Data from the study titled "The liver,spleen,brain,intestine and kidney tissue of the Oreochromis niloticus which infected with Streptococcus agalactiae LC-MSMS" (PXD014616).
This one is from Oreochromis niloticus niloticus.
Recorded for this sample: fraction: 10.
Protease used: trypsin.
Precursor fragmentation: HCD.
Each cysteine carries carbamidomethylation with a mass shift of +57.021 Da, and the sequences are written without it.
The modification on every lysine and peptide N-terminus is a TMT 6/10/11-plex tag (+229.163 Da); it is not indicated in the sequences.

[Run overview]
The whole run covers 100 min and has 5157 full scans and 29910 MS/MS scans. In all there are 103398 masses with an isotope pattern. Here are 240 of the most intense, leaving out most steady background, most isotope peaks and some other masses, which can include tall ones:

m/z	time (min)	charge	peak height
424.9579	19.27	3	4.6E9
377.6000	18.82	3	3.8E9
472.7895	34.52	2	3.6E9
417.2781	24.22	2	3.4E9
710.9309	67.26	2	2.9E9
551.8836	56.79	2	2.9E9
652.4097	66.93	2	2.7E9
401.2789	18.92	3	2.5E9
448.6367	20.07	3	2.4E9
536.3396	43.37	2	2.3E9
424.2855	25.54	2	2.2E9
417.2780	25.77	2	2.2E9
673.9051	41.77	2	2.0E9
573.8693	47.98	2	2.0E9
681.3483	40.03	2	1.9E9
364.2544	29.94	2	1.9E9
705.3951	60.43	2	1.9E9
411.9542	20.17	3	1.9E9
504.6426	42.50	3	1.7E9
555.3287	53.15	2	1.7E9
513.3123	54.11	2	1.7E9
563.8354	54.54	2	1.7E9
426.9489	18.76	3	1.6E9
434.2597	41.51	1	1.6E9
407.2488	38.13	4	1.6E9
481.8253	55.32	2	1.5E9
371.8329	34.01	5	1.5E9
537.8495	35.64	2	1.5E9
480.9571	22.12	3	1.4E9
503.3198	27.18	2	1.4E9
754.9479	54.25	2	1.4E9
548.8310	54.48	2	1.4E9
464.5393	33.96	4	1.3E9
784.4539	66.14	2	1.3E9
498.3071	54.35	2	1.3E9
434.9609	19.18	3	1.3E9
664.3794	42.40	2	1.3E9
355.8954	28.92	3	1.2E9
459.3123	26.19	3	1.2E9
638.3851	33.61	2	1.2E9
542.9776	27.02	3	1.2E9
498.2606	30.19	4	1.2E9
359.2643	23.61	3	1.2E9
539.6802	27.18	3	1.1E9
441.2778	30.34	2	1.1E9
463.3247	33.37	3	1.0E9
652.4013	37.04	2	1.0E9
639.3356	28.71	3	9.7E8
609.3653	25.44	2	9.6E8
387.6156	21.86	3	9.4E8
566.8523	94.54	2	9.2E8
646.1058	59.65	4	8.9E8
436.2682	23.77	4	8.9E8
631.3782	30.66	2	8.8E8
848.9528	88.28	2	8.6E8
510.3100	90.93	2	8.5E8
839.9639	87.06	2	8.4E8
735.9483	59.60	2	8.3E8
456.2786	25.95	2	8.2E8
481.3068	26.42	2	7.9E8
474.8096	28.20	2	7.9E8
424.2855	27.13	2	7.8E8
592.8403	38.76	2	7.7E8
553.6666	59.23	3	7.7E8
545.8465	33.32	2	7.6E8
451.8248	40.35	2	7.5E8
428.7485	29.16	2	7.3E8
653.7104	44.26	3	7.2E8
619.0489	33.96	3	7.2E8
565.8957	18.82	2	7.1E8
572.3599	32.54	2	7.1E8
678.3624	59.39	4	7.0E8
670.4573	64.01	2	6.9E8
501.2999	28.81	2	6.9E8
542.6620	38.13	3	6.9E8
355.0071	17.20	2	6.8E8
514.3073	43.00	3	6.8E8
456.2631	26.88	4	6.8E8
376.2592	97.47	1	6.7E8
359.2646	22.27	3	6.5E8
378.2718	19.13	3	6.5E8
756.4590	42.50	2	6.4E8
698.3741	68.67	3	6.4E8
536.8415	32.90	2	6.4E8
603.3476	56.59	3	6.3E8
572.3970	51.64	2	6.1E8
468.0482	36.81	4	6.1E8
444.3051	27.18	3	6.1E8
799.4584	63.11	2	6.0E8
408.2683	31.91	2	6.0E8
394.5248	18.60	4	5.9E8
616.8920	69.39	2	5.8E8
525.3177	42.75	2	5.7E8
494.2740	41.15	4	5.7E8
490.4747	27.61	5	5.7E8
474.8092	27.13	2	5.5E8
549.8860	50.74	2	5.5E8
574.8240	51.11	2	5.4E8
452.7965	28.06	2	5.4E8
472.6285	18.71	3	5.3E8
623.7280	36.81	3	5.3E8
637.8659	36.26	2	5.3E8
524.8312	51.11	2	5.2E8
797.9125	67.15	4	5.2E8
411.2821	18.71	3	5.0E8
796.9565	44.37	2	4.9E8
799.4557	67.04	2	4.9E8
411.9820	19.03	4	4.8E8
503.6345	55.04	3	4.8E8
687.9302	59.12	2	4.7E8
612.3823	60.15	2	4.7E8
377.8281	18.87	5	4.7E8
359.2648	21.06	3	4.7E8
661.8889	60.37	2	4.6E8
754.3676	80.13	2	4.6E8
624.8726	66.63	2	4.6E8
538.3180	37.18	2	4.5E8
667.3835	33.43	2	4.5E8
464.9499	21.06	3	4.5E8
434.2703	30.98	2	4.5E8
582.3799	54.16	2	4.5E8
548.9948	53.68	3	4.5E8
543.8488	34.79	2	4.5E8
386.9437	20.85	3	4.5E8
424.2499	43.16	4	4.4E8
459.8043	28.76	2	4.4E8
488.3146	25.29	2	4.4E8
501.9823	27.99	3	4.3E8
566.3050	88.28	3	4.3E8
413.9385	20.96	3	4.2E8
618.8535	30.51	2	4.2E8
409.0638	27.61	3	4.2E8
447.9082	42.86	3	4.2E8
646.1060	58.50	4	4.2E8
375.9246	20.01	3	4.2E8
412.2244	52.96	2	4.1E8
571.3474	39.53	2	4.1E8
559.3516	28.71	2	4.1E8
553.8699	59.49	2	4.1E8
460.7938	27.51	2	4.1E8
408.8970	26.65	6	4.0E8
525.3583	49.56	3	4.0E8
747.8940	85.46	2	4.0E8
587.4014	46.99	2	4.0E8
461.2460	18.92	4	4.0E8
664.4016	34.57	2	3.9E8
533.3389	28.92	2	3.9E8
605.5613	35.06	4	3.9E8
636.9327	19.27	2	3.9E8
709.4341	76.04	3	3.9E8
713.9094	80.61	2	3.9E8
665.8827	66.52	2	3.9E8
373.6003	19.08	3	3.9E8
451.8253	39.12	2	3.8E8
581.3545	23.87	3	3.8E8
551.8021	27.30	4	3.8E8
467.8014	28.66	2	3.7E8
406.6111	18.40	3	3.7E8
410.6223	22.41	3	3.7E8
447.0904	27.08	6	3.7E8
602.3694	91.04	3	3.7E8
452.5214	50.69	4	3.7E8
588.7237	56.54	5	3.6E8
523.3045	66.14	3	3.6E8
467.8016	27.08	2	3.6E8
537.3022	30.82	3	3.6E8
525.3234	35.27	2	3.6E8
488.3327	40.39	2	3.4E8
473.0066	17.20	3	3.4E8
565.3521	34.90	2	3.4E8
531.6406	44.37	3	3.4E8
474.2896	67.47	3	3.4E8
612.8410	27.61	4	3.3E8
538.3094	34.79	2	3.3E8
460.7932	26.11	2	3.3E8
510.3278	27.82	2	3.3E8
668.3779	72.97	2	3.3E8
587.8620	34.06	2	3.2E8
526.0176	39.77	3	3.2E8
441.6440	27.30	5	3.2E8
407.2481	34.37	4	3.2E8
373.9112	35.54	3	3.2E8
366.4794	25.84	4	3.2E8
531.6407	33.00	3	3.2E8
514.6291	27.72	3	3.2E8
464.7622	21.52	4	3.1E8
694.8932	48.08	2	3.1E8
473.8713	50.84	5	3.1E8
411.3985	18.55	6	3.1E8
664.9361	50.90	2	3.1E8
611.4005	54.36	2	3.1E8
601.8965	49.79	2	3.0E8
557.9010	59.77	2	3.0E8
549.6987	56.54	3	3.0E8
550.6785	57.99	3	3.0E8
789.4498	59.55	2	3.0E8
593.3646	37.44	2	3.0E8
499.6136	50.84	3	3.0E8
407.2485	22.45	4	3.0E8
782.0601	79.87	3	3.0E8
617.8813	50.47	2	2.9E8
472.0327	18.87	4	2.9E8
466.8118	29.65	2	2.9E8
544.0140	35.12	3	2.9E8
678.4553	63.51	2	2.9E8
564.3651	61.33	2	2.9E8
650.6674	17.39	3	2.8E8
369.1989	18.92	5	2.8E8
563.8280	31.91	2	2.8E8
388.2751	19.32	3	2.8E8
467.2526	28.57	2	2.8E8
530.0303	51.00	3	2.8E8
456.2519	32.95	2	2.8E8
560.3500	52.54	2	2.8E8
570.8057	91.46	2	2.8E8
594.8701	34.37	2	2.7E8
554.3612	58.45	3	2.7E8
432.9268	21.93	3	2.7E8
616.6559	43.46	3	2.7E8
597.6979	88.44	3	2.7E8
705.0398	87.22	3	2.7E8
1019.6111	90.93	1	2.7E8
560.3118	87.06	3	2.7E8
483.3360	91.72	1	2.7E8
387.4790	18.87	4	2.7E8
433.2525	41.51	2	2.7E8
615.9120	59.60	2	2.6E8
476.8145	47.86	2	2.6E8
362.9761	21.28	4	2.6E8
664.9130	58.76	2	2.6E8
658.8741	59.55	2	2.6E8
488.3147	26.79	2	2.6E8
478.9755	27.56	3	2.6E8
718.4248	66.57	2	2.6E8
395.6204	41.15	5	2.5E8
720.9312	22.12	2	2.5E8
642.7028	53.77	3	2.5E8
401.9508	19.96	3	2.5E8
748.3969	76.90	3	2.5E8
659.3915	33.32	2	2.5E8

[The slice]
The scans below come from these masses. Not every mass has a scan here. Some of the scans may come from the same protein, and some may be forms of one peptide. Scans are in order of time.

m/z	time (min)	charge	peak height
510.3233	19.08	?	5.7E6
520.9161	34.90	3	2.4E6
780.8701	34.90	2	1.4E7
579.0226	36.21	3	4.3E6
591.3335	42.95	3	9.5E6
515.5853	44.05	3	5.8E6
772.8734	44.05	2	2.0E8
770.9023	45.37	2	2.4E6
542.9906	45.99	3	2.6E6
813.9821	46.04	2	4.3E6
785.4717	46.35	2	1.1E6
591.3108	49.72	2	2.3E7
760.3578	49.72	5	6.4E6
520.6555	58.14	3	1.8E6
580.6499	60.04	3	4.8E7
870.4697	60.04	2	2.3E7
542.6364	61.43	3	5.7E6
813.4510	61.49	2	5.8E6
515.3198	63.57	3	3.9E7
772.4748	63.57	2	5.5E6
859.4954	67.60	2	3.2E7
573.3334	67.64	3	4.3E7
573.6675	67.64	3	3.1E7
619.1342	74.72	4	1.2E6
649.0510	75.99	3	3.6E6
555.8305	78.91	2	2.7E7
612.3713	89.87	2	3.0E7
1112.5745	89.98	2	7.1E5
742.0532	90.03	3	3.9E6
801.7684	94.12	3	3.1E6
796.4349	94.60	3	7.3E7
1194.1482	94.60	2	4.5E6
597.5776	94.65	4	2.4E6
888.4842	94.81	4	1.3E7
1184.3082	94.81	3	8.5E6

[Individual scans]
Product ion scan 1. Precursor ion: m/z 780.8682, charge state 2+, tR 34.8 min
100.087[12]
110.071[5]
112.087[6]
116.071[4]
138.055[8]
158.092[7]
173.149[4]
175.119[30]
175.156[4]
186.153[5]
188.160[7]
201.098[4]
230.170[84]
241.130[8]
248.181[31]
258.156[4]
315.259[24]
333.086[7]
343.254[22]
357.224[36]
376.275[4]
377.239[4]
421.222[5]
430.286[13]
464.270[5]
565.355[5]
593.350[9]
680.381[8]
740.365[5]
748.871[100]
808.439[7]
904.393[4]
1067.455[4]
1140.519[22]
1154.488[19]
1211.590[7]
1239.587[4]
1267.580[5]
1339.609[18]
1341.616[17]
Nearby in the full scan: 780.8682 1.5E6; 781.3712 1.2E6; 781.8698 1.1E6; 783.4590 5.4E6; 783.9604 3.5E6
Peak identities:
mz,ion
175.119,y(1)
421.222,y(3)
343.254,b(1)
430.286,b(2)
593.350,b(3)
680.381,b(4)
808.439,b(5)
1140.519,b(8)
1239.587,b(9)
158.092,y(1)-NH3
258.156,y(2)-CH4SO
357.224,y(3)-CH4SO
904.393,y(8)-CH4SO
1067.455,y(9)-CH4SO
1154.488,y(10)-CH4SO
315.259,a(1)
565.355,a(3)
1211.590,a(9)
748.871,prec-CH4SO²⁺
333.086,internal CGD
112.087,R-NH3 immonium
230.170,intact tag
Proposed sequence: ISYSQCGDVM[Oxidation]R
Certainty: firm, 99%

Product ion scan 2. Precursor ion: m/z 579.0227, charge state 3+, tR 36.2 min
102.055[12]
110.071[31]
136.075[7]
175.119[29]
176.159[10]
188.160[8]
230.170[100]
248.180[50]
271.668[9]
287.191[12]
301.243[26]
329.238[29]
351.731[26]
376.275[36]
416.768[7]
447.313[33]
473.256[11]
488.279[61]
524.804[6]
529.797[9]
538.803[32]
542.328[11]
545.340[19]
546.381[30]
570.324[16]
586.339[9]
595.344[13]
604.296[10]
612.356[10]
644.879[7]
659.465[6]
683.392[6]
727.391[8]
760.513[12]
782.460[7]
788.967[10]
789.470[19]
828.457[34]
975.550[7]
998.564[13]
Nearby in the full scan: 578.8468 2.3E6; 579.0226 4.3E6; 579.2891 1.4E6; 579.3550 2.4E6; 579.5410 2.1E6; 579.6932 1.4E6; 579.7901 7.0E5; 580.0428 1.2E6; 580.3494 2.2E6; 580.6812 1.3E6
Peak identities:
mz,ion
376.275,y(1)
447.313,y(2)
546.381,y(3)
659.465,y(4)
760.513,y(5)
351.731,b(2)²⁺
975.550,b(5)
488.279,b(5)²⁺
538.803,b(6)²⁺
595.344,b(7)²⁺
644.879,b(8)²⁺
529.797,b(6)-H2O²⁺
586.339,b(7)-H2O²⁺
230.170,intact tag
Proposed sequence: KDSADTIVAK
Certainty: firm, 99%

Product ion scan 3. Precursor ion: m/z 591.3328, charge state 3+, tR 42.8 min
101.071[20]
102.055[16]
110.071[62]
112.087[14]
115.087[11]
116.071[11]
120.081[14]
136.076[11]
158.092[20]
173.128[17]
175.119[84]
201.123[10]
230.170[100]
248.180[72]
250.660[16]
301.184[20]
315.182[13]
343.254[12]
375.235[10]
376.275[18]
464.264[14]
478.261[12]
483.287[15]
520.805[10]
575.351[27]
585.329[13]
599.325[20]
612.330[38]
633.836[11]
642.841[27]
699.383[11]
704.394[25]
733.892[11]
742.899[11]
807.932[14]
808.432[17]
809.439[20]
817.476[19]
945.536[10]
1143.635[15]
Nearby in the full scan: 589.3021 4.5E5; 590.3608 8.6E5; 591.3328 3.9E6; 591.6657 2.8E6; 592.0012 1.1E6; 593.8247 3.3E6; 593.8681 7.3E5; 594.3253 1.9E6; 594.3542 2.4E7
Peak identities:
mz,ion
175.119,y(1)
375.235,y(3)
575.351,y(5)
704.394,y(6)
817.476,y(7)
945.536,y(8)
1143.635,y(10)
250.660,b(2)²⁺
315.182,b(3)²⁺
478.261,b(6)²⁺
599.325,b(8)²⁺
642.841,b(9)²⁺
699.383,b(10)²⁺
742.899,b(11)²⁺
158.092,y(1)-NH3
464.264,y(8)-H2O²⁺
483.287,b(2)-NH3
612.330,b(3)-NH3
809.439,b(5)-H2O
633.836,b(9)-H2O²⁺
733.892,b(11)-H2O²⁺
585.329,prec-H2O³⁺
173.128,internal SL-CO
201.123,internal SL
101.071,Q immonium
102.055,E immonium
112.087,R-NH3 immonium
230.170,intact tag
Proposed sequence: NREPTQLESLSIR
Certainty: firm, 99%

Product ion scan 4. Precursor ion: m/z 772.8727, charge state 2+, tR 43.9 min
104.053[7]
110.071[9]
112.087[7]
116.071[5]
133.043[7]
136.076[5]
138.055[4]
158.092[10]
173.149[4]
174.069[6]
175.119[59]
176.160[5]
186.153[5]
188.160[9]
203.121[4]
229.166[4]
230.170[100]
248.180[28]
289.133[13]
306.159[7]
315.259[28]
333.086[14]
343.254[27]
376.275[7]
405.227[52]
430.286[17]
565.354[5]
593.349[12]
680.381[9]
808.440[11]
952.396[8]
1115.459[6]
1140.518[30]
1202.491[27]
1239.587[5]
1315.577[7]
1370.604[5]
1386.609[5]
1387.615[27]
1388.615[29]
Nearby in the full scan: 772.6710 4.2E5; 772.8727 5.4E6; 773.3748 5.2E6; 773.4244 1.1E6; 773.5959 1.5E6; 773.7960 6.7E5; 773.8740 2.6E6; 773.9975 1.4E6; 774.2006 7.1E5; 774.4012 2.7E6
Compared with scan 1, the neutral mass is about 15.99 Da lighter. Recurring here: that scan's b(1), b(2), b(3), b(4), b(5), b(8), b(9) and y(1). Shifted by that mass: scan 1's y(3) to 405.227.
Peak identities:
mz,ion
175.119,y(1)
306.159,y(2)
405.227,y(3)
952.396,y(8)
1115.459,y(9)
1202.491,y(10)
343.254,b(1)
430.286,b(2)
593.349,b(3)
680.381,b(4)
808.440,b(5)
1140.518,b(8)
1239.587,b(9)
158.092,y(1)-NH3
289.133,y(2)-NH3
315.259,a(1)
565.354,a(3)
333.086,internal CGD
104.053,M immonium
112.087,R-NH3 immonium
133.043,C(cam) immonium
136.076,Y immonium
230.170,intact tag
Proposed sequence: ISYSQCGDVMR
Certainty: firm, 99%

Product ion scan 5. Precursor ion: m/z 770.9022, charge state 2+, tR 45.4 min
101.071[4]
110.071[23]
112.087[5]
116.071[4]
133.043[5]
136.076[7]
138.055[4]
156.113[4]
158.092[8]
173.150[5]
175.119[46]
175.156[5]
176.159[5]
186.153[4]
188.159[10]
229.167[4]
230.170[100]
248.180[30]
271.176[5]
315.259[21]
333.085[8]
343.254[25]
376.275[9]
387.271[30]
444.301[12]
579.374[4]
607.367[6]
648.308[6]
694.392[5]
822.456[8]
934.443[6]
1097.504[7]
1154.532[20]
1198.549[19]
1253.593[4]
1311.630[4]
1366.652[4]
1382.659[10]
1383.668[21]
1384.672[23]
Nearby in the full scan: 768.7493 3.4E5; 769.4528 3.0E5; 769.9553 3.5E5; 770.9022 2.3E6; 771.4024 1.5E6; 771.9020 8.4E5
Peak identities:
mz,ion
175.119,y(1)
387.271,y(3)
934.443,y(8)
1097.504,y(9)
1198.549,y(10)
343.254,b(1)
444.301,b(2)
607.367,b(3)
694.392,b(4)
822.456,b(5)
1154.532,b(8)
1253.593,b(9)
158.092,y(1)-NH3
271.176,y(2)-NH3
315.259,a(1)
579.374,a(3)
333.085,internal CGD
101.071,Q immonium
112.087,R-NH3 immonium
133.043,C(cam) immonium
136.076,Y immonium
230.170,intact tag
Proposed sequence: ITYSQCGDVIR
Certainty: firm, 99%

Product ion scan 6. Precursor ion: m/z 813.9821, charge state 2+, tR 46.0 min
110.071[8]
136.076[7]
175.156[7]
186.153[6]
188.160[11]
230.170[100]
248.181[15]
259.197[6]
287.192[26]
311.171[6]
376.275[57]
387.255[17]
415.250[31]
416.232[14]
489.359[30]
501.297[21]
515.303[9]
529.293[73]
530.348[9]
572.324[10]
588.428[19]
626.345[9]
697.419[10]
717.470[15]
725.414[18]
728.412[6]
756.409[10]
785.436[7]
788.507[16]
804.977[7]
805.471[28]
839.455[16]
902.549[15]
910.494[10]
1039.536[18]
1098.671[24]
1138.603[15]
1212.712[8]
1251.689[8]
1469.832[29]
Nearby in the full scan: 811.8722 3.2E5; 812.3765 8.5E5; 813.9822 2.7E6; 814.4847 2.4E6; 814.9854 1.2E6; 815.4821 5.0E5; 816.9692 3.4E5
Peak identities:
mz,ion
376.275,y(1)
489.359,y(2)
588.428,y(3)
717.470,y(4)
788.507,y(5)
902.549,y(6)
1098.671,y(8)
1212.712,y(9)
287.192,b(1)
415.250,b(2)
529.293,b(3)
626.345,b(4)
725.414,b(5)
839.455,b(6)
910.494,b(7)
1039.536,b(8)
1138.603,b(9)
1251.689,b(10)
259.197,a(1)
387.255,a(2)
501.297,a(3)
697.419,a(5)
804.977,prec-H2O²⁺
805.471,prec-NH3²⁺
311.171,internal NPV
230.170,intact tag
Proposed sequence: GQNPVNAEVLK
Certainty: firm, 99%

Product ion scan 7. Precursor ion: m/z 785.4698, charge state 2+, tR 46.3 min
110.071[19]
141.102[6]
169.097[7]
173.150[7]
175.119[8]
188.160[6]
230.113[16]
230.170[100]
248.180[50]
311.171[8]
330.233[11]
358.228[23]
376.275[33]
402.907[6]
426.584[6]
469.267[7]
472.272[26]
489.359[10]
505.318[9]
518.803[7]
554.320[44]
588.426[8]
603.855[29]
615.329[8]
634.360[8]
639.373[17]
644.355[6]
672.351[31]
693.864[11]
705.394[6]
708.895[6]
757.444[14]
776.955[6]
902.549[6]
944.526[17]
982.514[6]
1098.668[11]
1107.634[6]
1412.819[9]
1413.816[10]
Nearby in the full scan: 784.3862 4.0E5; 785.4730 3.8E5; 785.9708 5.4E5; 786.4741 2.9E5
Compared with scan 6, this peptide measures about 57.02 Da lighter. Recurring here: that scan's y(1), y(2), y(3), y(6) and y(8). Shifted by that mass: scan 6's b(2) to 358.228 (b(1) here), b(3) to 472.272 (b(2) here), b(8) to 982.514 (b(7) here).
Peak identities:
mz,ion
376.275,y(1)
489.359,y(2)
588.426,y(3)
902.549,y(6)
1098.668,y(8)
358.228,b(1)
472.272,b(2)
982.514,b(7)
330.233,a(1)
776.955,prec-NH3²⁺
311.171,internal NPV
230.170,intact tag
Proposed sequence: QNPVNAEVLK
Certainty: firm, 99%

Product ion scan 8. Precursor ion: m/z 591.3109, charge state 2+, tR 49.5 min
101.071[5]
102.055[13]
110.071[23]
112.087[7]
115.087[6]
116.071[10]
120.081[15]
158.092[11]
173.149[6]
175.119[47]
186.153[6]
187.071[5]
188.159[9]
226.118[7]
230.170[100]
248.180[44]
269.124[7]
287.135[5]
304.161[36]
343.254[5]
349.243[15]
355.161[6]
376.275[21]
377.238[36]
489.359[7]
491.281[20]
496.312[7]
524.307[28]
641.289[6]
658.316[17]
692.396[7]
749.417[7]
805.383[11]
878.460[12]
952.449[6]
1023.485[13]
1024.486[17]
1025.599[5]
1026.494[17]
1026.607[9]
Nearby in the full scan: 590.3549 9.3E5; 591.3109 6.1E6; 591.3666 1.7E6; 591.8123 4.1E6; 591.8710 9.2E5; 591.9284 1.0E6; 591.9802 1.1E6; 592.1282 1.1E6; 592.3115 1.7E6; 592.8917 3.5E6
Peak identities:
mz,ion
175.119,y(1)
304.161,y(2)
658.316,y(6)
805.383,y(7)
377.238,b(1)
524.307,b(2)
692.396,b(4)
749.417,b(5)
878.460,b(6)
158.092,y(1)-NH3
287.135,y(2)-NH3
641.289,y(6)-NH3
349.243,a(1)
496.312,a(2)
187.071,internal GE
226.118,internal PAG
355.161,internal PAGE
102.055,E immonium
112.087,R-NH3 immonium
120.081,F immonium
230.170,intact tag
Proposed sequence: FFPAGEER
Certainty: firm, 99%

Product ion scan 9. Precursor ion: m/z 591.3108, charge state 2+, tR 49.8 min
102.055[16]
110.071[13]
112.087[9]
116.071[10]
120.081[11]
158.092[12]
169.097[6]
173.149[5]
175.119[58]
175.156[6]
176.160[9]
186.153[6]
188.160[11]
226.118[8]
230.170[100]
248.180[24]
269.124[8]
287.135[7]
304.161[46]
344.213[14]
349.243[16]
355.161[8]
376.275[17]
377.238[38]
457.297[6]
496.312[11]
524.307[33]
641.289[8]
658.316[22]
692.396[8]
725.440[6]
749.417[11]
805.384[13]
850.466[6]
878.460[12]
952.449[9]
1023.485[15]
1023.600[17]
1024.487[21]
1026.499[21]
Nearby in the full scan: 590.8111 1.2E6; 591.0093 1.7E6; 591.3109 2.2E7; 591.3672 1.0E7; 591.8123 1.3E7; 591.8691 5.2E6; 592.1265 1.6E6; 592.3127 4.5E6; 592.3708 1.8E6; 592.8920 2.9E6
Same precursor as scan 8 and at about the same time. Shared peaks include scan 8's b(2), b(4), b(5), b(6), y(1), y(2), y(6) and y(7).
Peak identities:
mz,ion
175.119,y(1)
304.161,y(2)
658.316,y(6)
805.384,y(7)
377.238,b(1)
524.307,b(2)
692.396,b(4)
749.417,b(5)
878.460,b(6)
158.092,y(1)-NH3
287.135,y(2)-NH3
641.289,y(6)-NH3
349.243,a(1)
496.312,a(2)
850.466,a(6)
169.097,internal PA
226.118,internal PAG
355.161,internal PAGE
102.055,E immonium
112.087,R-NH3 immonium
120.081,F immonium
230.170,intact tag
Proposed sequence: FFPAGEER
Certainty: firm, 99%

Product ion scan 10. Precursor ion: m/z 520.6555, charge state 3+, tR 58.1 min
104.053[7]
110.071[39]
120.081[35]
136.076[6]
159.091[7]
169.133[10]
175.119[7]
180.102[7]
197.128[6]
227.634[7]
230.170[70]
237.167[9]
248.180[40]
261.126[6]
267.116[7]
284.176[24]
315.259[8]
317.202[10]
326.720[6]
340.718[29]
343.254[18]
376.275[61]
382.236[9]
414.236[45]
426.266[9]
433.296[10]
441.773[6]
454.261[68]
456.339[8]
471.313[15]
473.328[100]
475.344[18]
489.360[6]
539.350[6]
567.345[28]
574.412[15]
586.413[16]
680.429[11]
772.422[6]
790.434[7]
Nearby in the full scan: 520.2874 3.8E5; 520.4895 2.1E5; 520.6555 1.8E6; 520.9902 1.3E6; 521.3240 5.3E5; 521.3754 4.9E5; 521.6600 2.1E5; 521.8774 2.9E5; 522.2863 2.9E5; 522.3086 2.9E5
Peak identities:
mz,ion
376.275,y(1)
473.328,y(2)
237.167,y(2)²⁺
586.413,y(3)
317.202,b(1)
454.261,b(2)
227.634,b(2)²⁺
567.345,b(3)
284.176,b(3)²⁺
680.429,b(4)
340.718,b(4)²⁺
414.236,b(5)²⁺
426.266,a(2)
539.350,a(3)
261.126,internal LM[Oxidation]
104.053,M immonium
110.071,H immonium
120.081,F immonium
230.170,intact tag
Proposed sequence: SHILM[Oxidation]FLPK
Certainty: good, 90%

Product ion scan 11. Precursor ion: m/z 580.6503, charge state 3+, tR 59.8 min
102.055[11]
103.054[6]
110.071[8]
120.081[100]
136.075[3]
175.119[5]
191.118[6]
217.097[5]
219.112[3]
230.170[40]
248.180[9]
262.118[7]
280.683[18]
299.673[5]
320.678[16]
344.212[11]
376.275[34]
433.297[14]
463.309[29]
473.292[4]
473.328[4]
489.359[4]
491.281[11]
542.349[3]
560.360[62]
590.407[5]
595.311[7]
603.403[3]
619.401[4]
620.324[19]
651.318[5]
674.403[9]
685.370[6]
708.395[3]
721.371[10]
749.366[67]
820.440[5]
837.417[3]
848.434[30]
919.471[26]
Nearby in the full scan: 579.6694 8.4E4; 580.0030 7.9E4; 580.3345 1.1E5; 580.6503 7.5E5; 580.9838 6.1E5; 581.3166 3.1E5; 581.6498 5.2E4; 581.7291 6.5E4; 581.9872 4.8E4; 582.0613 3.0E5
Peak identities:
mz,ion
376.275,y(1)
463.309,y(2)
560.360,y(3)
280.683,y(3)²⁺
674.403,y(4)
344.212,b(1)
491.281,b(2)
620.324,b(3)
749.366,b(4)
848.434,b(5)
919.471,b(6)
542.349,y(3)-H2O
721.371,a(4)
820.440,a(5)
191.118,internal AF-CO
219.112,internal AF
262.118,internal FN
102.055,E immonium
120.081,F immonium
230.170,intact tag
Proposed sequence: NFEEVAFNPSK
Certainty: firm, 99%

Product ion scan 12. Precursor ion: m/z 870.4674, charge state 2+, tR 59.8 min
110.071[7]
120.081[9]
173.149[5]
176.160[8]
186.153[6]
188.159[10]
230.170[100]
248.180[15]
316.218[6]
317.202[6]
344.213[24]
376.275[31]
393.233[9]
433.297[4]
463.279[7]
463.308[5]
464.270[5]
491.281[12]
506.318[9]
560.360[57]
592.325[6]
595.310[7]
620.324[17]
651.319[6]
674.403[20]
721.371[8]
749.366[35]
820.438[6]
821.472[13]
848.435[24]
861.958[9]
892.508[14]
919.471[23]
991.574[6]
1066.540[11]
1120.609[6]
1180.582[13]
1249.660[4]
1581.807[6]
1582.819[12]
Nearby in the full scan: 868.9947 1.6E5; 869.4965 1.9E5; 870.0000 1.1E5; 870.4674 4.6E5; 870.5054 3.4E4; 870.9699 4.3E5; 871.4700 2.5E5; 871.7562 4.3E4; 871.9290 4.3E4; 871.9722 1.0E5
Same neutral mass as scan 11, in a different charge state and at about the same time. Recurring here: that scan's b(3), b(4), b(5), b(6), y(1), y(2), y(3) and y(4).
Peak identities:
mz,ion
376.275,y(1)
463.308,y(2)
560.360,y(3)
674.403,y(4)
821.472,y(5)
892.508,y(6)
991.574,y(7)
1120.609,y(8)
1249.660,y(9)
344.213,b(1)
491.281,b(2)
620.324,b(3)
749.366,b(4)
848.435,b(5)
919.471,b(6)
1066.540,b(7)
1180.582,b(8)
316.218,a(1)
592.325,a(3)
721.371,a(4)
820.438,a(5)
861.958,prec-NH3²⁺
120.081,F immonium
230.170,intact tag
Proposed sequence: NFEEVAFNPSK
Certainty: firm, 99%

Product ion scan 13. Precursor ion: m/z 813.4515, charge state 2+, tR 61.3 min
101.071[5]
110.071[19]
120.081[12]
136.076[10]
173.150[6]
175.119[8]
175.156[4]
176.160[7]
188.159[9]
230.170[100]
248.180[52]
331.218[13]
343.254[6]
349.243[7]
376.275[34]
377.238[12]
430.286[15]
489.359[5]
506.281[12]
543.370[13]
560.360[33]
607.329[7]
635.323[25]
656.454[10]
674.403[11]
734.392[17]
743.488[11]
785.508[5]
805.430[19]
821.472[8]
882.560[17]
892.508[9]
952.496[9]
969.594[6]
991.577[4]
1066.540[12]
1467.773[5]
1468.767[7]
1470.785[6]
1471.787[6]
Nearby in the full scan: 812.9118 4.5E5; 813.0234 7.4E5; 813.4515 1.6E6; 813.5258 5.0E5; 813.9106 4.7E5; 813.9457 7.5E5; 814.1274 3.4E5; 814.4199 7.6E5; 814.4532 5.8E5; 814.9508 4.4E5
Relative to scan 12, this peptide measures about 114.03 Da lighter. Recurring here: scan 12's y(1), y(3), y(4), y(5), y(6) and y(7). Shifted by that mass: that scan's b(3) to 506.281 (b(2) here), b(4) to 635.323 (b(3) here), b(5) to 734.392 (b(4) here), b(6) to 805.430 (b(5) here), b(7) to 952.496 (b(6) here).
Peak identities:
mz,ion
376.275,y(1)
560.360,y(3)
674.403,y(4)
821.472,y(5)
892.508,y(6)
991.577,y(7)
377.238,b(1)
506.281,b(2)
635.323,b(3)
734.392,b(4)
805.430,b(5)
952.496,b(6)
1066.540,b(7)
349.243,a(1)
607.329,a(3)
120.081,F immonium
230.170,intact tag
Proposed sequence: FEEVAFNPSK
Certainty: firm, 99%

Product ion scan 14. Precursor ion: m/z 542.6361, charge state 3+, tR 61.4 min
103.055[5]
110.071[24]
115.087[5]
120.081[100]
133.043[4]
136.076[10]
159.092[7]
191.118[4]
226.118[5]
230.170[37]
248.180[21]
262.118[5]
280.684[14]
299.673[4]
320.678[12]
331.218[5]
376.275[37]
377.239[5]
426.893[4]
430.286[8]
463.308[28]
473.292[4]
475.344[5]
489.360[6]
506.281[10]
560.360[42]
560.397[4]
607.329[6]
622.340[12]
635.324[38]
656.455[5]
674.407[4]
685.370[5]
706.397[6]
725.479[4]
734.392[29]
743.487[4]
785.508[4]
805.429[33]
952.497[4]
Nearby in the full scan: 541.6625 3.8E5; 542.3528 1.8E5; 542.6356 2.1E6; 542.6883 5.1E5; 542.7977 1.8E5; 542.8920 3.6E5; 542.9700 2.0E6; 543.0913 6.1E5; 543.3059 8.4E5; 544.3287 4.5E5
The same neutral mass as scan 13, at another charge and at about the same time. Recurring here: scan 13's b(2), b(3), b(4), b(5), b(6), y(1), y(3) and y(4).
Peak identities:
mz,ion
376.275,y(1)
463.308,y(2)
560.360,y(3)
280.684,y(3)²⁺
674.407,y(4)
377.239,b(1)
506.281,b(2)
635.324,b(3)
734.392,b(4)
805.429,b(5)
952.497,b(6)
607.329,a(3)
706.397,a(4)
262.118,internal FN
120.081,F immonium
230.170,intact tag
Proposed sequence: FEEVAFNPSK
Certainty: firm, 99%

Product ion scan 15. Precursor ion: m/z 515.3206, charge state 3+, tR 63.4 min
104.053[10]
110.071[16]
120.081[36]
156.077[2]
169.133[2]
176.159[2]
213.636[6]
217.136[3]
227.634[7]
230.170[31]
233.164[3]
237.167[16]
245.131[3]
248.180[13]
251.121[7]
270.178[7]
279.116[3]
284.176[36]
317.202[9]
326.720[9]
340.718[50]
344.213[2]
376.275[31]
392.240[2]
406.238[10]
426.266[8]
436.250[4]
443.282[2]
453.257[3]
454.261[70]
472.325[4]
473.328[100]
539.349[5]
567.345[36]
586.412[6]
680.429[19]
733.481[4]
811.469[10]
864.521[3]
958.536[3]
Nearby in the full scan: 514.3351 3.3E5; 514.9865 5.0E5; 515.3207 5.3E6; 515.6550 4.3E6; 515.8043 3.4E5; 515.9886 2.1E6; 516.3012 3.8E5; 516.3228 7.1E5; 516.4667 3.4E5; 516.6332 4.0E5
Against scan 10, this peptide measures about 16.00 Da lighter. Recurring here: scan 10's b(3), b(3)²⁺, b(4), b(4)²⁺, y(1), y(2), y(2)²⁺ and y(3). Shifted by that mass, divided by the ion's charge: scan 10's b(5)²⁺ to 406.238.
Peak identities:
mz,ion
376.275,y(1)
473.328,y(2)
237.167,y(2)²⁺
586.412,y(3)
733.481,y(4)
864.521,y(5)
317.202,b(1)
454.261,b(2)
227.634,b(2)²⁺
567.345,b(3)
284.176,b(3)²⁺
680.429,b(4)
340.718,b(4)²⁺
811.469,b(5)
406.238,b(5)²⁺
958.536,b(6)
436.250,b(2)-H2O
426.266,a(2)
539.349,a(3)
217.136,internal LM-CO
245.131,internal LM
251.121,internal MF-CO
279.116,internal MF
104.053,M immonium
110.071,H immonium
120.081,F immonium
230.170,intact tag
Proposed sequence: SHILMFLPK
Certainty: firm, 99%

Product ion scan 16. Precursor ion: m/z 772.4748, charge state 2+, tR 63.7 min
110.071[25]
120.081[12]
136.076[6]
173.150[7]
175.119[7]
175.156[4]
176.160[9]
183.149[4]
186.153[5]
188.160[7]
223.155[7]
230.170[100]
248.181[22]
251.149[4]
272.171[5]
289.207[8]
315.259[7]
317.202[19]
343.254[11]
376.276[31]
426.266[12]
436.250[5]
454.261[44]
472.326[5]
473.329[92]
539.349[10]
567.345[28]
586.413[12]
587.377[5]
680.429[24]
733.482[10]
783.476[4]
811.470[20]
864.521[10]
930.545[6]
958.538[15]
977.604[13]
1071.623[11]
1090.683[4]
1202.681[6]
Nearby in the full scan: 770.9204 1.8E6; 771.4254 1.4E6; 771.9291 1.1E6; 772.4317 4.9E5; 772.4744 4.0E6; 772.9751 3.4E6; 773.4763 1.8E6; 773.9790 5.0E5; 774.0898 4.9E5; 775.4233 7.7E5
The same neutral mass as scan 15, in a different charge state and at about the same time. Shared peaks include that scan's b(4), b(5), b(6), y(1), y(2), y(3), y(4) and y(5).
Peak identities:
mz,ion
376.276,y(1)
473.329,y(2)
586.413,y(3)
733.482,y(4)
864.521,y(5)
977.604,y(6)
1090.683,y(7)
317.202,b(1)
454.261,b(2)
567.345,b(3)
680.429,b(4)
811.470,b(5)
958.538,b(6)
1071.623,b(7)
436.250,b(2)-H2O
289.207,a(1)
426.266,a(2)
539.349,a(3)
783.476,a(5)
930.545,a(6)
223.155,internal HI-CO
251.149,internal HI
110.071,H immonium
120.081,F immonium
230.170,intact tag
Proposed sequence: SHILMFLPK
Certainty: firm, 99%

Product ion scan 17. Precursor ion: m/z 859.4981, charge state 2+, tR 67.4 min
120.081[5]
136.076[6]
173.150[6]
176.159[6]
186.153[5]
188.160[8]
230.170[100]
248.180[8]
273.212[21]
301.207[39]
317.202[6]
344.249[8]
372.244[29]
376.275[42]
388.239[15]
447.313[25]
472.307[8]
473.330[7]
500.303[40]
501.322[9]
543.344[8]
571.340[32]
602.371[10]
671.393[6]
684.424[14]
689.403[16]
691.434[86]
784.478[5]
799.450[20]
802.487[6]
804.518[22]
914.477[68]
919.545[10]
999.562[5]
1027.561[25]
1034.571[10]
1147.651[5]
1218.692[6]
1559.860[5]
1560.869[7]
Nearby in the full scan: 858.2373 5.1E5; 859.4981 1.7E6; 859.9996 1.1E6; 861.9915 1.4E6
Peak identities:
mz,ion
376.275,y(1)
447.313,y(2)
691.434,y(4)
804.518,y(5)
919.545,y(6)
1034.571,y(7)
1147.651,y(8)
1218.692,y(9)
301.207,b(1)
372.244,b(2)
500.303,b(3)
571.340,b(4)
684.424,b(5)
799.450,b(6)
914.477,b(7)
1027.561,b(8)
273.212,a(1)
344.249,a(2)
472.307,a(3)
543.344,a(4)
999.562,a(8)
120.081,F immonium
230.170,intact tag
Proposed sequence: AAQAIDDIPFAK
Certainty: firm, 99%

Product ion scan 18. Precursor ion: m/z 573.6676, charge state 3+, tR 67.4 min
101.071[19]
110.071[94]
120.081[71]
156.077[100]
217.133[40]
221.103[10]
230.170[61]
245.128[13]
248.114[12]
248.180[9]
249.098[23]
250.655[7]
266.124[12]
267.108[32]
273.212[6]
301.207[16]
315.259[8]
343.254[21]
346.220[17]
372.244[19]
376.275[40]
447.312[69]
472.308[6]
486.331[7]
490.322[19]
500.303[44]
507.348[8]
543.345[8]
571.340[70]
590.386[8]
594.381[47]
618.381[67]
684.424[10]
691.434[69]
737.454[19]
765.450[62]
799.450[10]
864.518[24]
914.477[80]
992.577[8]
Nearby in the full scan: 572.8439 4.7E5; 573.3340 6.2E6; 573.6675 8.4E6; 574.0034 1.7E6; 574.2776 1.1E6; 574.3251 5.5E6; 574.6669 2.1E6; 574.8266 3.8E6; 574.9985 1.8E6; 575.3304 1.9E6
Peak identities:
mz,ion
376.275,y(1)
447.312,y(2)
594.381,y(3)
691.434,y(4)
346.220,y(4)²⁺
301.207,b(1)
372.244,b(2)
500.303,b(3)
571.340,b(4)
684.424,b(5)
799.450,b(6)
914.477,b(7)
273.212,a(1)
472.308,a(3)
543.345,a(4)
217.133,internal PF-CO
245.128,internal PF
101.071,Q immonium
120.081,F immonium
230.170,intact tag
Proposed sequence: AAQAIDDIPFAK picked at isotope +1
Certainty: firm, 99%

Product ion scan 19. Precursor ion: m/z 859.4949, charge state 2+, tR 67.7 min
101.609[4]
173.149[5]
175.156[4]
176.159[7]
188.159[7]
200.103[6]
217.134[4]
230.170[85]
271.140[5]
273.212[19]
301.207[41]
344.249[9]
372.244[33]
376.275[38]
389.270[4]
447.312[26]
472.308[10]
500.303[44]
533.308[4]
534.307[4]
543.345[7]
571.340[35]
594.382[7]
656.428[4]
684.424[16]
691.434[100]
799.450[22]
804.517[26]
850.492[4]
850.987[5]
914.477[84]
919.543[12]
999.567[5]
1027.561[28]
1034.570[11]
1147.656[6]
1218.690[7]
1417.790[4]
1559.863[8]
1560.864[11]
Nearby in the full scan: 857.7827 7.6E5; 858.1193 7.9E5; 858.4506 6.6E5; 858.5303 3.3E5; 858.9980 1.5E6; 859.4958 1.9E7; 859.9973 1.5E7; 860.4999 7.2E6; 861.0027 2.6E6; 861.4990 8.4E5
The same precursor as scan 17 and at about the same time. Recurring here: scan 17's y(1), y(2), y(4), y(5), y(6), y(7), y(8) and y(9).
Peak identities:
mz,ion
376.275,y(1)
447.312,y(2)
594.382,y(3)
691.434,y(4)
804.517,y(5)
919.543,y(6)
1034.570,y(7)
1147.656,y(8)
1218.690,y(9)
1417.790,y(11)
301.207,b(1)
372.244,b(2)
500.303,b(3)
571.340,b(4)
684.424,b(5)
799.450,b(6)
914.477,b(7)
1027.561,b(8)
273.212,a(1)
344.249,a(2)
472.308,a(3)
543.345,a(4)
656.428,a(5)
999.567,a(8)
850.492,prec-H2O²⁺
850.987,prec-NH3²⁺
200.103,internal AQ
271.140,internal AQA
230.170,intact tag
Proposed sequence: AAQAIDDIPFAK
Certainty: firm, 99%

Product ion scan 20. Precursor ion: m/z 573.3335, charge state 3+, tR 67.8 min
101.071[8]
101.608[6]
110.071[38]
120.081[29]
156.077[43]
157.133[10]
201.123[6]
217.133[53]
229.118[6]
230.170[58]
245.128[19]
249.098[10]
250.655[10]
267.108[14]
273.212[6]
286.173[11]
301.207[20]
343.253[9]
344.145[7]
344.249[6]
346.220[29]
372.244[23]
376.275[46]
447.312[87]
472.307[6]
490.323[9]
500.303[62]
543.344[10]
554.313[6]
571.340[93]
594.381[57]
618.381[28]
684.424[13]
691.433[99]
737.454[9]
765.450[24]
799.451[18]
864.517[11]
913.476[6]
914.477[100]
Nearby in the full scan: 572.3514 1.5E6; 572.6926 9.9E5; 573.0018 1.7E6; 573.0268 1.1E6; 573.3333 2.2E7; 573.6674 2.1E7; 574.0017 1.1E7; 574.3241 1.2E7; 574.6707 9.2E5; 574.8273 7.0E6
The same neutral mass as scan 17, in a different charge state and at about the same time. The peaks in common include scan 17's b(3), b(4), b(5), b(6), b(7), y(1), y(2) and y(4).
Peak identities:
mz,ion
376.275,y(1)
447.312,y(2)
594.381,y(3)
691.433,y(4)
346.220,y(4)²⁺
301.207,b(1)
372.244,b(2)
500.303,b(3)
571.340,b(4)
684.424,b(5)
799.451,b(6)
914.477,b(7)
554.313,b(4)-NH3
273.212,a(1)
344.249,a(2)
472.307,a(3)
543.344,a(4)
201.123,internal ID-CO
217.133,internal PF-CO
229.118,internal ID
245.128,internal PF
344.145,internal IDD
101.071,Q immonium
120.081,F immonium
230.170,intact tag
Proposed sequence: AAQAIDDIPFAK
Certainty: firm, 99%

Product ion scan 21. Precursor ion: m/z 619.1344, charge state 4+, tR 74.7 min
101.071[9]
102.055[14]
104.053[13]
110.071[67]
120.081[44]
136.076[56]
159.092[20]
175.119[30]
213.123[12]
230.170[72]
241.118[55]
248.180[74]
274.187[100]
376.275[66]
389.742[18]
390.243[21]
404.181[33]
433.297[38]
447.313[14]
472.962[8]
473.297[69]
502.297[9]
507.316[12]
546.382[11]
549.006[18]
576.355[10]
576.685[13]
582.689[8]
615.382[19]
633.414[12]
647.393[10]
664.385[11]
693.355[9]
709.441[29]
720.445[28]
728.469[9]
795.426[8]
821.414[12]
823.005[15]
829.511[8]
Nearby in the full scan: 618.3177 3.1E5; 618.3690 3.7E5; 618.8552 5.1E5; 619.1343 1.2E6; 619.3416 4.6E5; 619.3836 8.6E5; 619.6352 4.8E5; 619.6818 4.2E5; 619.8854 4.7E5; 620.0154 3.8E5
Peak identities:
mz,ion
175.119,y(1)
274.187,y(2)
502.297,y(4)
615.382,y(5)
728.469,y(6)
829.511,y(7)
709.441,b(6)²⁺
473.297,b(6)³⁺
823.005,b(8)²⁺
549.006,b(8)³⁺
582.689,b(9)³⁺
120.081,F immonium
230.170,intact tag
Proposed sequence: KKPNFDINTLLLDVR
Certainty: good, 90%
Probably mixed in: TVYAMEATLAEAK, charge 3, m/z 619.35; its peaks: y(1) 376.275, y(2) 447.313, y(3) 576.355, y(4) 647.393, b(4) 664.385, b(5) 795.426

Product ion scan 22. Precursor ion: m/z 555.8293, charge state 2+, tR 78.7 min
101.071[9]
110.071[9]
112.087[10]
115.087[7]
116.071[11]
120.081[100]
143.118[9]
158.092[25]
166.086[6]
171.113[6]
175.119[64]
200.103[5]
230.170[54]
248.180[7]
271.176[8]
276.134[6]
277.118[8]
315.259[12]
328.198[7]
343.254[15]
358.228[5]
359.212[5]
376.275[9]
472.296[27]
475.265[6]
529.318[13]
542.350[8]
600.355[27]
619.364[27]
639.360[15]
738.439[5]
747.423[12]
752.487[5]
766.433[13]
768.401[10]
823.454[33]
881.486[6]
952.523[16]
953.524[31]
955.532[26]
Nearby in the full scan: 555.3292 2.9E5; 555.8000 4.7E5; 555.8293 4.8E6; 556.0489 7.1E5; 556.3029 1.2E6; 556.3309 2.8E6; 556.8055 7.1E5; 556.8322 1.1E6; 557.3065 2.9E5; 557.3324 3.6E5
Peak identities:
mz,ion
175.119,y(1)
639.360,y(5)
768.401,y(6)
343.254,b(1)
472.296,b(2)
619.364,b(3)
766.433,b(4)
823.454,b(5)
158.092,y(1)-NH3
271.176,y(2)-NH3
328.198,y(3)-NH3
475.265,y(4)-NH3
315.259,a(1)
738.439,a(4)
143.118,internal GL-CO
171.113,internal GL
277.118,internal EF
112.087,R-NH3 immonium
120.081,F immonium
230.170,intact tag
Proposed sequence: LEFFGLR
Certainty: firm, 99%

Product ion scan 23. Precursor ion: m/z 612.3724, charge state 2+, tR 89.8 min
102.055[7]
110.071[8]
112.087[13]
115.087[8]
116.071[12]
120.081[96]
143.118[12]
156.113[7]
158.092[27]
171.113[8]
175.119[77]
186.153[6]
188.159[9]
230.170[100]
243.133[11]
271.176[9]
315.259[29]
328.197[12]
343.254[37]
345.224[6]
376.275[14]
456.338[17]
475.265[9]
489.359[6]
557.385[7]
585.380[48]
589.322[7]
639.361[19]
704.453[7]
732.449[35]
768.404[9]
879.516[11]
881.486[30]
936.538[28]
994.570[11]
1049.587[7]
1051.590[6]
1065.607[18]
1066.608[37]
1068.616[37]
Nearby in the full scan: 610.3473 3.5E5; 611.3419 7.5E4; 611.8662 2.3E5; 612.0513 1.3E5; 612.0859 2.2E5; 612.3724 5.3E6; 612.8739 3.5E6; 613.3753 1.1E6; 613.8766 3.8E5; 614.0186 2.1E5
Relative to scan 22, this peptide measures about 113.09 Da heavier. Recurring here: that scan's b(1), y(1), y(5) and y(6). Shifted by that mass: that scan's b(2) to 585.380 (b(3) here), b(3) to 732.449 (b(4) here), b(4) to 879.516 (b(5) here), b(5) to 936.538 (b(6) here).
Peak identities:
mz,ion
175.119,y(1)
345.224,y(3)
639.361,y(5)
768.404,y(6)
881.486,y(7)
343.254,b(1)
456.338,b(2)
585.380,b(3)
732.449,b(4)
879.516,b(5)
936.538,b(6)
158.092,y(1)-NH3
271.176,y(2)-NH3
328.197,y(3)-NH3
475.265,y(4)-NH3
315.259,a(1)
557.385,a(3)
704.453,a(4)
143.118,internal GL-CO
171.113,internal GL
243.133,internal LE
102.055,E immonium
112.087,R-NH3 immonium
120.081,F immonium
230.170,intact tag
Proposed sequence: ILEFFGLR
Certainty: firm, 99%

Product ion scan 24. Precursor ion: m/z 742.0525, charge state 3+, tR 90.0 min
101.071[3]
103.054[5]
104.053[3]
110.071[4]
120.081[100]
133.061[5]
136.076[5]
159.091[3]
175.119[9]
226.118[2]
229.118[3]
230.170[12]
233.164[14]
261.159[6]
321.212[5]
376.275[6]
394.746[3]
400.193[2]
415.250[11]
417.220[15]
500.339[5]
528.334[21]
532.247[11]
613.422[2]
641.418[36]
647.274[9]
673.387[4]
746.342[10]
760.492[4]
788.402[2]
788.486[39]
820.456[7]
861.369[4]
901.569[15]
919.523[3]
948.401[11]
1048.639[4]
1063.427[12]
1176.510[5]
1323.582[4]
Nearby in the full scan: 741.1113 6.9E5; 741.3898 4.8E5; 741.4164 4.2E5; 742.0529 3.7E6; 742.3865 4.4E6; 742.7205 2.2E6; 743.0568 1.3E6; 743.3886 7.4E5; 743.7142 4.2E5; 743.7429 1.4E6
Peak identities:
mz,ion
175.119,y(1)
417.220,y(3)
532.247,y(4)
647.274,y(5)
746.342,y(6)
861.369,y(7)
948.401,y(8)
1063.427,y(9)
1176.510,y(10)
1323.582,y(11)
415.250,b(2)
528.334,b(3)
641.418,b(4)
788.486,b(5)
901.569,b(6)
1048.639,b(7)
400.193,y(3)-NH3
500.339,a(3)
613.422,a(4)
760.492,a(5)
229.118,internal ID
233.164,internal LF-CO
261.159,internal LF
101.071,Q immonium
120.081,F immonium
230.170,intact tag
Proposed sequence: GQILFIFIDSDVDDNQR
Certainty: firm, 99%

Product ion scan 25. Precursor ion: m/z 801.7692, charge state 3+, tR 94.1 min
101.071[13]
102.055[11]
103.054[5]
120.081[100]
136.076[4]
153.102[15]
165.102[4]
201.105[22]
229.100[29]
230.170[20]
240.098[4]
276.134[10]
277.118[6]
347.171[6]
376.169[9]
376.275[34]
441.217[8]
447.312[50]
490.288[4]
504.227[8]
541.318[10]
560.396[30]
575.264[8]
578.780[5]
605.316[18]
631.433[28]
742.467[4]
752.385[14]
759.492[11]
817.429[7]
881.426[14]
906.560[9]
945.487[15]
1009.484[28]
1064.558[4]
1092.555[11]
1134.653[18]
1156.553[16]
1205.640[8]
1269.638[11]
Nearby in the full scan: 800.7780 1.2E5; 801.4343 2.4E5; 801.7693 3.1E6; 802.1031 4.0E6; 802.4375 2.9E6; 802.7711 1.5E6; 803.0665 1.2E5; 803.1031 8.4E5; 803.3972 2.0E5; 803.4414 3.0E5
Peak identities:
mz,ion
376.275,y(1)
447.312,y(2)
560.396,y(3)
631.433,y(4)
759.492,y(5)
906.560,y(6)
1134.653,y(8)
490.288,b(2)
605.316,b(3)
752.385,b(4)
881.426,b(5)
1009.484,b(6)
1156.553,b(7)
1269.638,b(8)
742.467,y(5)-NH3
541.318,b(3)-CH4SO
817.429,b(5)-CH4SO
945.487,b(6)-CH4SO
1092.555,b(7)-CH4SO
1205.640,b(8)-CH4SO
201.105,internal PM-CO
229.100,internal PM
276.134,internal QF
277.118,internal FE
347.171,internal FQA
376.169,internal PMF
504.227,internal PMFQ
575.264,internal PMFQA
101.071,Q immonium
102.055,E immonium
120.081,F immonium
230.170,intact tag
Proposed sequence: M[Oxidation]LDFEQFLPMFQAIAK
Certainty: firm, 99%

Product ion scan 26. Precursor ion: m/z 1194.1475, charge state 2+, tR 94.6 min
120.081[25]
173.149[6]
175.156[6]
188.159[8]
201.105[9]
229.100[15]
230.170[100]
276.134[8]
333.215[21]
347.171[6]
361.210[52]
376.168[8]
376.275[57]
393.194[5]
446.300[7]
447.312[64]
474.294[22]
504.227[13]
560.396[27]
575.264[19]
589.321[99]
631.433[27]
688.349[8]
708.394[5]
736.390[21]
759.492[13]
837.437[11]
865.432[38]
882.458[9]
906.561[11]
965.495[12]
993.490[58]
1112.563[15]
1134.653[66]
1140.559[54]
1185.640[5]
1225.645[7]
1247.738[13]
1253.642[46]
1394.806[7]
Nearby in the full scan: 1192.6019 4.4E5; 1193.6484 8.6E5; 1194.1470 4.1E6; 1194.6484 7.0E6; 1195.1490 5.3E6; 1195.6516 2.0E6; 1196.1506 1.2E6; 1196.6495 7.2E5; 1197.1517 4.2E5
Compared with scan 25, the neutral mass is about 16.01 Da lighter. The peaks in common include scan 25's y(1), y(2), y(3), y(4), y(5), y(6) and y(8). Moved by the same mass: scan 25's b(2) to 474.294, b(3) to 589.321, b(4) to 736.390, b(5) to 865.432, b(6) to 993.490.
Peak identities:
mz,ion
376.275,y(1)
447.312,y(2)
560.396,y(3)
631.433,y(4)
759.492,y(5)
906.561,y(6)
1134.653,y(8)
1247.738,y(9)
1394.806,y(10)
361.210,b(1)
474.294,b(2)
589.321,b(3)
736.390,b(4)
865.432,b(5)
993.490,b(6)
1140.559,b(7)
1253.642,b(8)
333.215,a(1)
446.300,a(2)
708.394,a(4)
837.437,a(5)
965.495,a(6)
1112.563,a(7)
1225.645,a(8)
1185.640,prec-NH3²⁺
201.105,internal PM-CO
229.100,internal PM
276.134,internal QF
347.171,internal FQA
376.168,internal PMF
504.227,internal PMFQ
575.264,internal PMFQA
688.349,internal PMFQAI
120.081,F immonium
230.170,intact tag
Proposed sequence: MLDFEQFLPMFQAIAK
Certainty: firm, 99%

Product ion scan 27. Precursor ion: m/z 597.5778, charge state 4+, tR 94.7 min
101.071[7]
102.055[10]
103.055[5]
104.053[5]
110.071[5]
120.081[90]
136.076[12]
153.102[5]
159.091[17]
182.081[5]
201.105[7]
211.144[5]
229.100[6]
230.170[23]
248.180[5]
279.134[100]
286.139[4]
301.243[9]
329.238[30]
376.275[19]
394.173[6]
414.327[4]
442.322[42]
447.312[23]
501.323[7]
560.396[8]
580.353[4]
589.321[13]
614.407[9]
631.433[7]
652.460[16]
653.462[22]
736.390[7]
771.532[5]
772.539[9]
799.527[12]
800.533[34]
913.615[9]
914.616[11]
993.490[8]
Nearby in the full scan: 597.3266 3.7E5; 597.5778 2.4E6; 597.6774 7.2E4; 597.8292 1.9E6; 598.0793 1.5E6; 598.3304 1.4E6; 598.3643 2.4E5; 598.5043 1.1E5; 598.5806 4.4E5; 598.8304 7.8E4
The same neutral mass as scan 26, at another charge and at about the same time. Shared peaks include that scan's b(3), b(4), b(6), y(1), y(2), y(3) and y(4).
Peak identities:
mz,ion
376.275,y(1)
447.312,y(2)
560.396,y(3)
631.433,y(4)
589.321,b(3)
736.390,b(4)
993.490,b(6)
614.407,y(4)-NH3
101.071,Q immonium
102.055,E immonium
104.053,M immonium
120.081,F immonium
230.170,intact tag
Proposed sequence: MLDFEQFLPMFQAIAK
Certainty: good, 90%

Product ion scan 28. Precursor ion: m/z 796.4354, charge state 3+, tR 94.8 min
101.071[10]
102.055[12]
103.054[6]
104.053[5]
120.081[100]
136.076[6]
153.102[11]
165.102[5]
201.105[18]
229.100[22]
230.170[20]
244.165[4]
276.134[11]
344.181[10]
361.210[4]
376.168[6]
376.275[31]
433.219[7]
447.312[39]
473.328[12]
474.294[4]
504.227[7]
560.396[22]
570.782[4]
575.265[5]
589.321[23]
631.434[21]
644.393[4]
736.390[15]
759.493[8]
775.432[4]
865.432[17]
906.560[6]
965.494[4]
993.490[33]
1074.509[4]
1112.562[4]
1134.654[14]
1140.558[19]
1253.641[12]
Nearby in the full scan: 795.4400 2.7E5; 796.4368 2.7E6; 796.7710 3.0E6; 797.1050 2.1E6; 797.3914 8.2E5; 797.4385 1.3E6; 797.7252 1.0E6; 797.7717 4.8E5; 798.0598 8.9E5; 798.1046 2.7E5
The same neutral mass as scan 27, in a different charge state and at about the same time. Recurring here: that scan's b(3), b(4), b(6), y(1), y(2), y(3) and y(4).
Peak identities:
mz,ion
376.275,y(1)
447.312,y(2)
560.396,y(3)
631.434,y(4)
759.493,y(5)
906.560,y(6)
1134.654,y(8)
361.210,b(1)
474.294,b(2)
589.321,b(3)
736.390,b(4)
865.432,b(5)
993.490,b(6)
1140.558,b(7)
1253.641,b(8)
965.494,a(6)
1112.562,a(7)
201.105,internal PM-CO
229.100,internal PM
276.134,internal QF
376.168,internal PMF
504.227,internal PMFQ
575.265,internal PMFQA
101.071,Q immonium
102.055,E immonium
104.053,M immonium
120.081,F immonium
230.170,intact tag
Proposed sequence: MLDFEQFLPMFQAIAK
Certainty: firm, 99%

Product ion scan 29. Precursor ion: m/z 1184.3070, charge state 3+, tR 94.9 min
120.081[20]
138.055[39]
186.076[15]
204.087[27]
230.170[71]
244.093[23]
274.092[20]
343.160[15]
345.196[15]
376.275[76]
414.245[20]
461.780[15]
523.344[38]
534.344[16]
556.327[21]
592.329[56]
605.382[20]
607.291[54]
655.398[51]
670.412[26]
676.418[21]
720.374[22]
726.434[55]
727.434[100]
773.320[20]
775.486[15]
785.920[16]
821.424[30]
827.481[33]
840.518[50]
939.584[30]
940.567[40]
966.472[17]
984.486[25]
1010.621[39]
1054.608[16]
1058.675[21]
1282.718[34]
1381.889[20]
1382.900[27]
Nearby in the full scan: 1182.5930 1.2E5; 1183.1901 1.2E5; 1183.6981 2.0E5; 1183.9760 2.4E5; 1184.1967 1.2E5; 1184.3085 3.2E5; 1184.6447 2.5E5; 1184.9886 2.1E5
Peak identities:
mz,ion
376.275,y(1)
523.344,y(2)
670.412,y(3)
727.434,y(4)
840.518,y(5)
939.584,y(6)
1010.621,y(7)
556.327,b(4)
655.398,b(5)
726.434,b(6)
827.481,b(7)
940.567,b(8)
1054.608,b(9)
1282.718,b(11)
461.780,y(6)-NH3²⁺
244.093,internal NE
343.160,internal NEV
120.081,F immonium
230.170,intact tag
Proposed sequence: TGPAVATLNEVTDAESLIADNEVAVIGFFK picked at isotope +1
Certainty: fair, 80%
Other candidates: TGPAVATLNEVTDAESLIADN[Deamidated]EVAVIGFFK (speculative, 5%)
The extra dalton could be deamidation or an isotope peak.

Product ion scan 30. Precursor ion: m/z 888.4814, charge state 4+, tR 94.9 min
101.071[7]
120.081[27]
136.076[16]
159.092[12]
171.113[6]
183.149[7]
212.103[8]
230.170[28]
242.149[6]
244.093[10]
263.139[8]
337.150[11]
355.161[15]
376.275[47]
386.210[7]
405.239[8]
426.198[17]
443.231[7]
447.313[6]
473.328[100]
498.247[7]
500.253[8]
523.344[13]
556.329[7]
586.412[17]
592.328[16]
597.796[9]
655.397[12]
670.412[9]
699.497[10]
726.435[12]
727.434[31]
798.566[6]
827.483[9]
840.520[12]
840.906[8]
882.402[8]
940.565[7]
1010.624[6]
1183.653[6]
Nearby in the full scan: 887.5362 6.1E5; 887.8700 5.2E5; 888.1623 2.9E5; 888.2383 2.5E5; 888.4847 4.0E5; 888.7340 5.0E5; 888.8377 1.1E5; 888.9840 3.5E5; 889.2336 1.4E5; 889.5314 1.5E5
Peak identities:
mz,ion
376.275,y(1)
523.344,y(2)
670.412,y(3)
727.434,y(4)
840.520,y(5)
1010.624,y(7)
556.329,b(4)
655.397,b(5)
726.435,b(6)
827.483,b(7)
940.565,b(8)
1183.653,b(10)
242.149,internal AVA
120.081,F immonium
230.170,intact tag
Proposed sequence: TGPAVATLNEVTDAESLIADNEVAVIGFFK picked at isotope +1
Certainty: fair, 75%
Other candidates: TGPAVATLNEVTDAESLIADN[Deamidated]EVAVIGFFK (speculative, 10%)
The extra dalton could be deamidation or an isotope peak.

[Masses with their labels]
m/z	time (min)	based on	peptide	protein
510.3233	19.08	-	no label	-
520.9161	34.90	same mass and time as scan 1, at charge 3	ISYSQCGDVM[Oxidation]R	EF-hand domain-containing protein (I3K290)
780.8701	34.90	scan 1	ISYSQCGDVM[Oxidation]R	EF-hand domain-containing protein (I3K290)
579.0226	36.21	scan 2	KDSADTIVAK	P4HB
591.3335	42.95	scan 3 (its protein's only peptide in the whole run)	NREPTQLESLSIR	SNRPD1 (rests on one peptide)
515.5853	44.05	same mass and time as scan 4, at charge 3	ISYSQCGDVMR	EF-hand domain-containing protein (I3K290)
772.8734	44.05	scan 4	ISYSQCGDVMR	EF-hand domain-containing protein (I3K290)
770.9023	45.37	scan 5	ITYSQCGDVIR	a variant or close relative of EF-hand domain-containing protein (I3K290)
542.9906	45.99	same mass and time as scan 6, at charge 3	GQNPVNAEVLK	EF-hand domain-containing protein (I3K290)
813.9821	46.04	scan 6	GQNPVNAEVLK	EF-hand domain-containing protein (I3K290)
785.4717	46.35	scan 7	QNPVNAEVLK	EF-hand domain-containing protein (I3K290)
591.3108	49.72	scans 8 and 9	FFPAGEER	P4HB
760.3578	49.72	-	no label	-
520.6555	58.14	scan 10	SHILM[Oxidation]FLPK	P4HB
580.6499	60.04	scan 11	NFEEVAFNPSK	P4HB
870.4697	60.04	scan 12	NFEEVAFNPSK	P4HB
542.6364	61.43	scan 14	FEEVAFNPSK	P4HB
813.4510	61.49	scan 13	FEEVAFNPSK	P4HB
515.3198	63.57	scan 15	SHILMFLPK	P4HB
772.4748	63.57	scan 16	SHILMFLPK	P4HB
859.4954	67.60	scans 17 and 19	AAQAIDDIPFAK	P4HB
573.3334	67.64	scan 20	AAQAIDDIPFAK	P4HB
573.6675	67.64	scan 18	AAQAIDDIPFAK picked at isotope +1	P4HB
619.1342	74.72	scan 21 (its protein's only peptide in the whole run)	KKPNFDINTLLLDVR	DYSF (rests on one peptide)
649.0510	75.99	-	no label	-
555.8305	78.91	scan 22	LEFFGLR	P4HB
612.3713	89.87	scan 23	ILEFFGLR	P4HB
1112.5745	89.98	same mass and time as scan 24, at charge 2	GQILFIFIDSDVDDNQR	P4HB
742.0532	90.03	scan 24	GQILFIFIDSDVDDNQR	P4HB
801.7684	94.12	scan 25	M[Oxidation]LDFEQFLPMFQAIAK	EF-hand domain-containing protein (I3K290)
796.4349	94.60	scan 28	MLDFEQFLPMFQAIAK	EF-hand domain-containing protein (I3K290)
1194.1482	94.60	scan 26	MLDFEQFLPMFQAIAK	EF-hand domain-containing protein (I3K290)
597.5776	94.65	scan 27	MLDFEQFLPMFQAIAK	EF-hand domain-containing protein (I3K290)
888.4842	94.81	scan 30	TGPAVATLNEVTDAESLIADNEVAVIGFFK picked at isotope +1 (uncertain)	P4HB
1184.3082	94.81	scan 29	TGPAVATLNEVTDAESLIADNEVAVIGFFK picked at isotope +1 (uncertain)	P4HB

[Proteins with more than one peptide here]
- Scans 1, 4, 5, 6, 7, 25, 26, 27 and 28: 5 peptides of EF-hand domain-containing protein (zgc:153867, I3K290) or of its close relatives.
- Scans 2, 8, 9, 10, 11, 12, 13, 14, 15, 16, 17, 18, 19, 20, 22, 23, 24, 29 and 30: 10 peptides of Protein disulfide-isomerase (P4HB, I3J5M6). These scans cover residues 131-160, 173-184, 253-261, 282-306, 374-384, 413-422 and 443-450 of its 689 residues.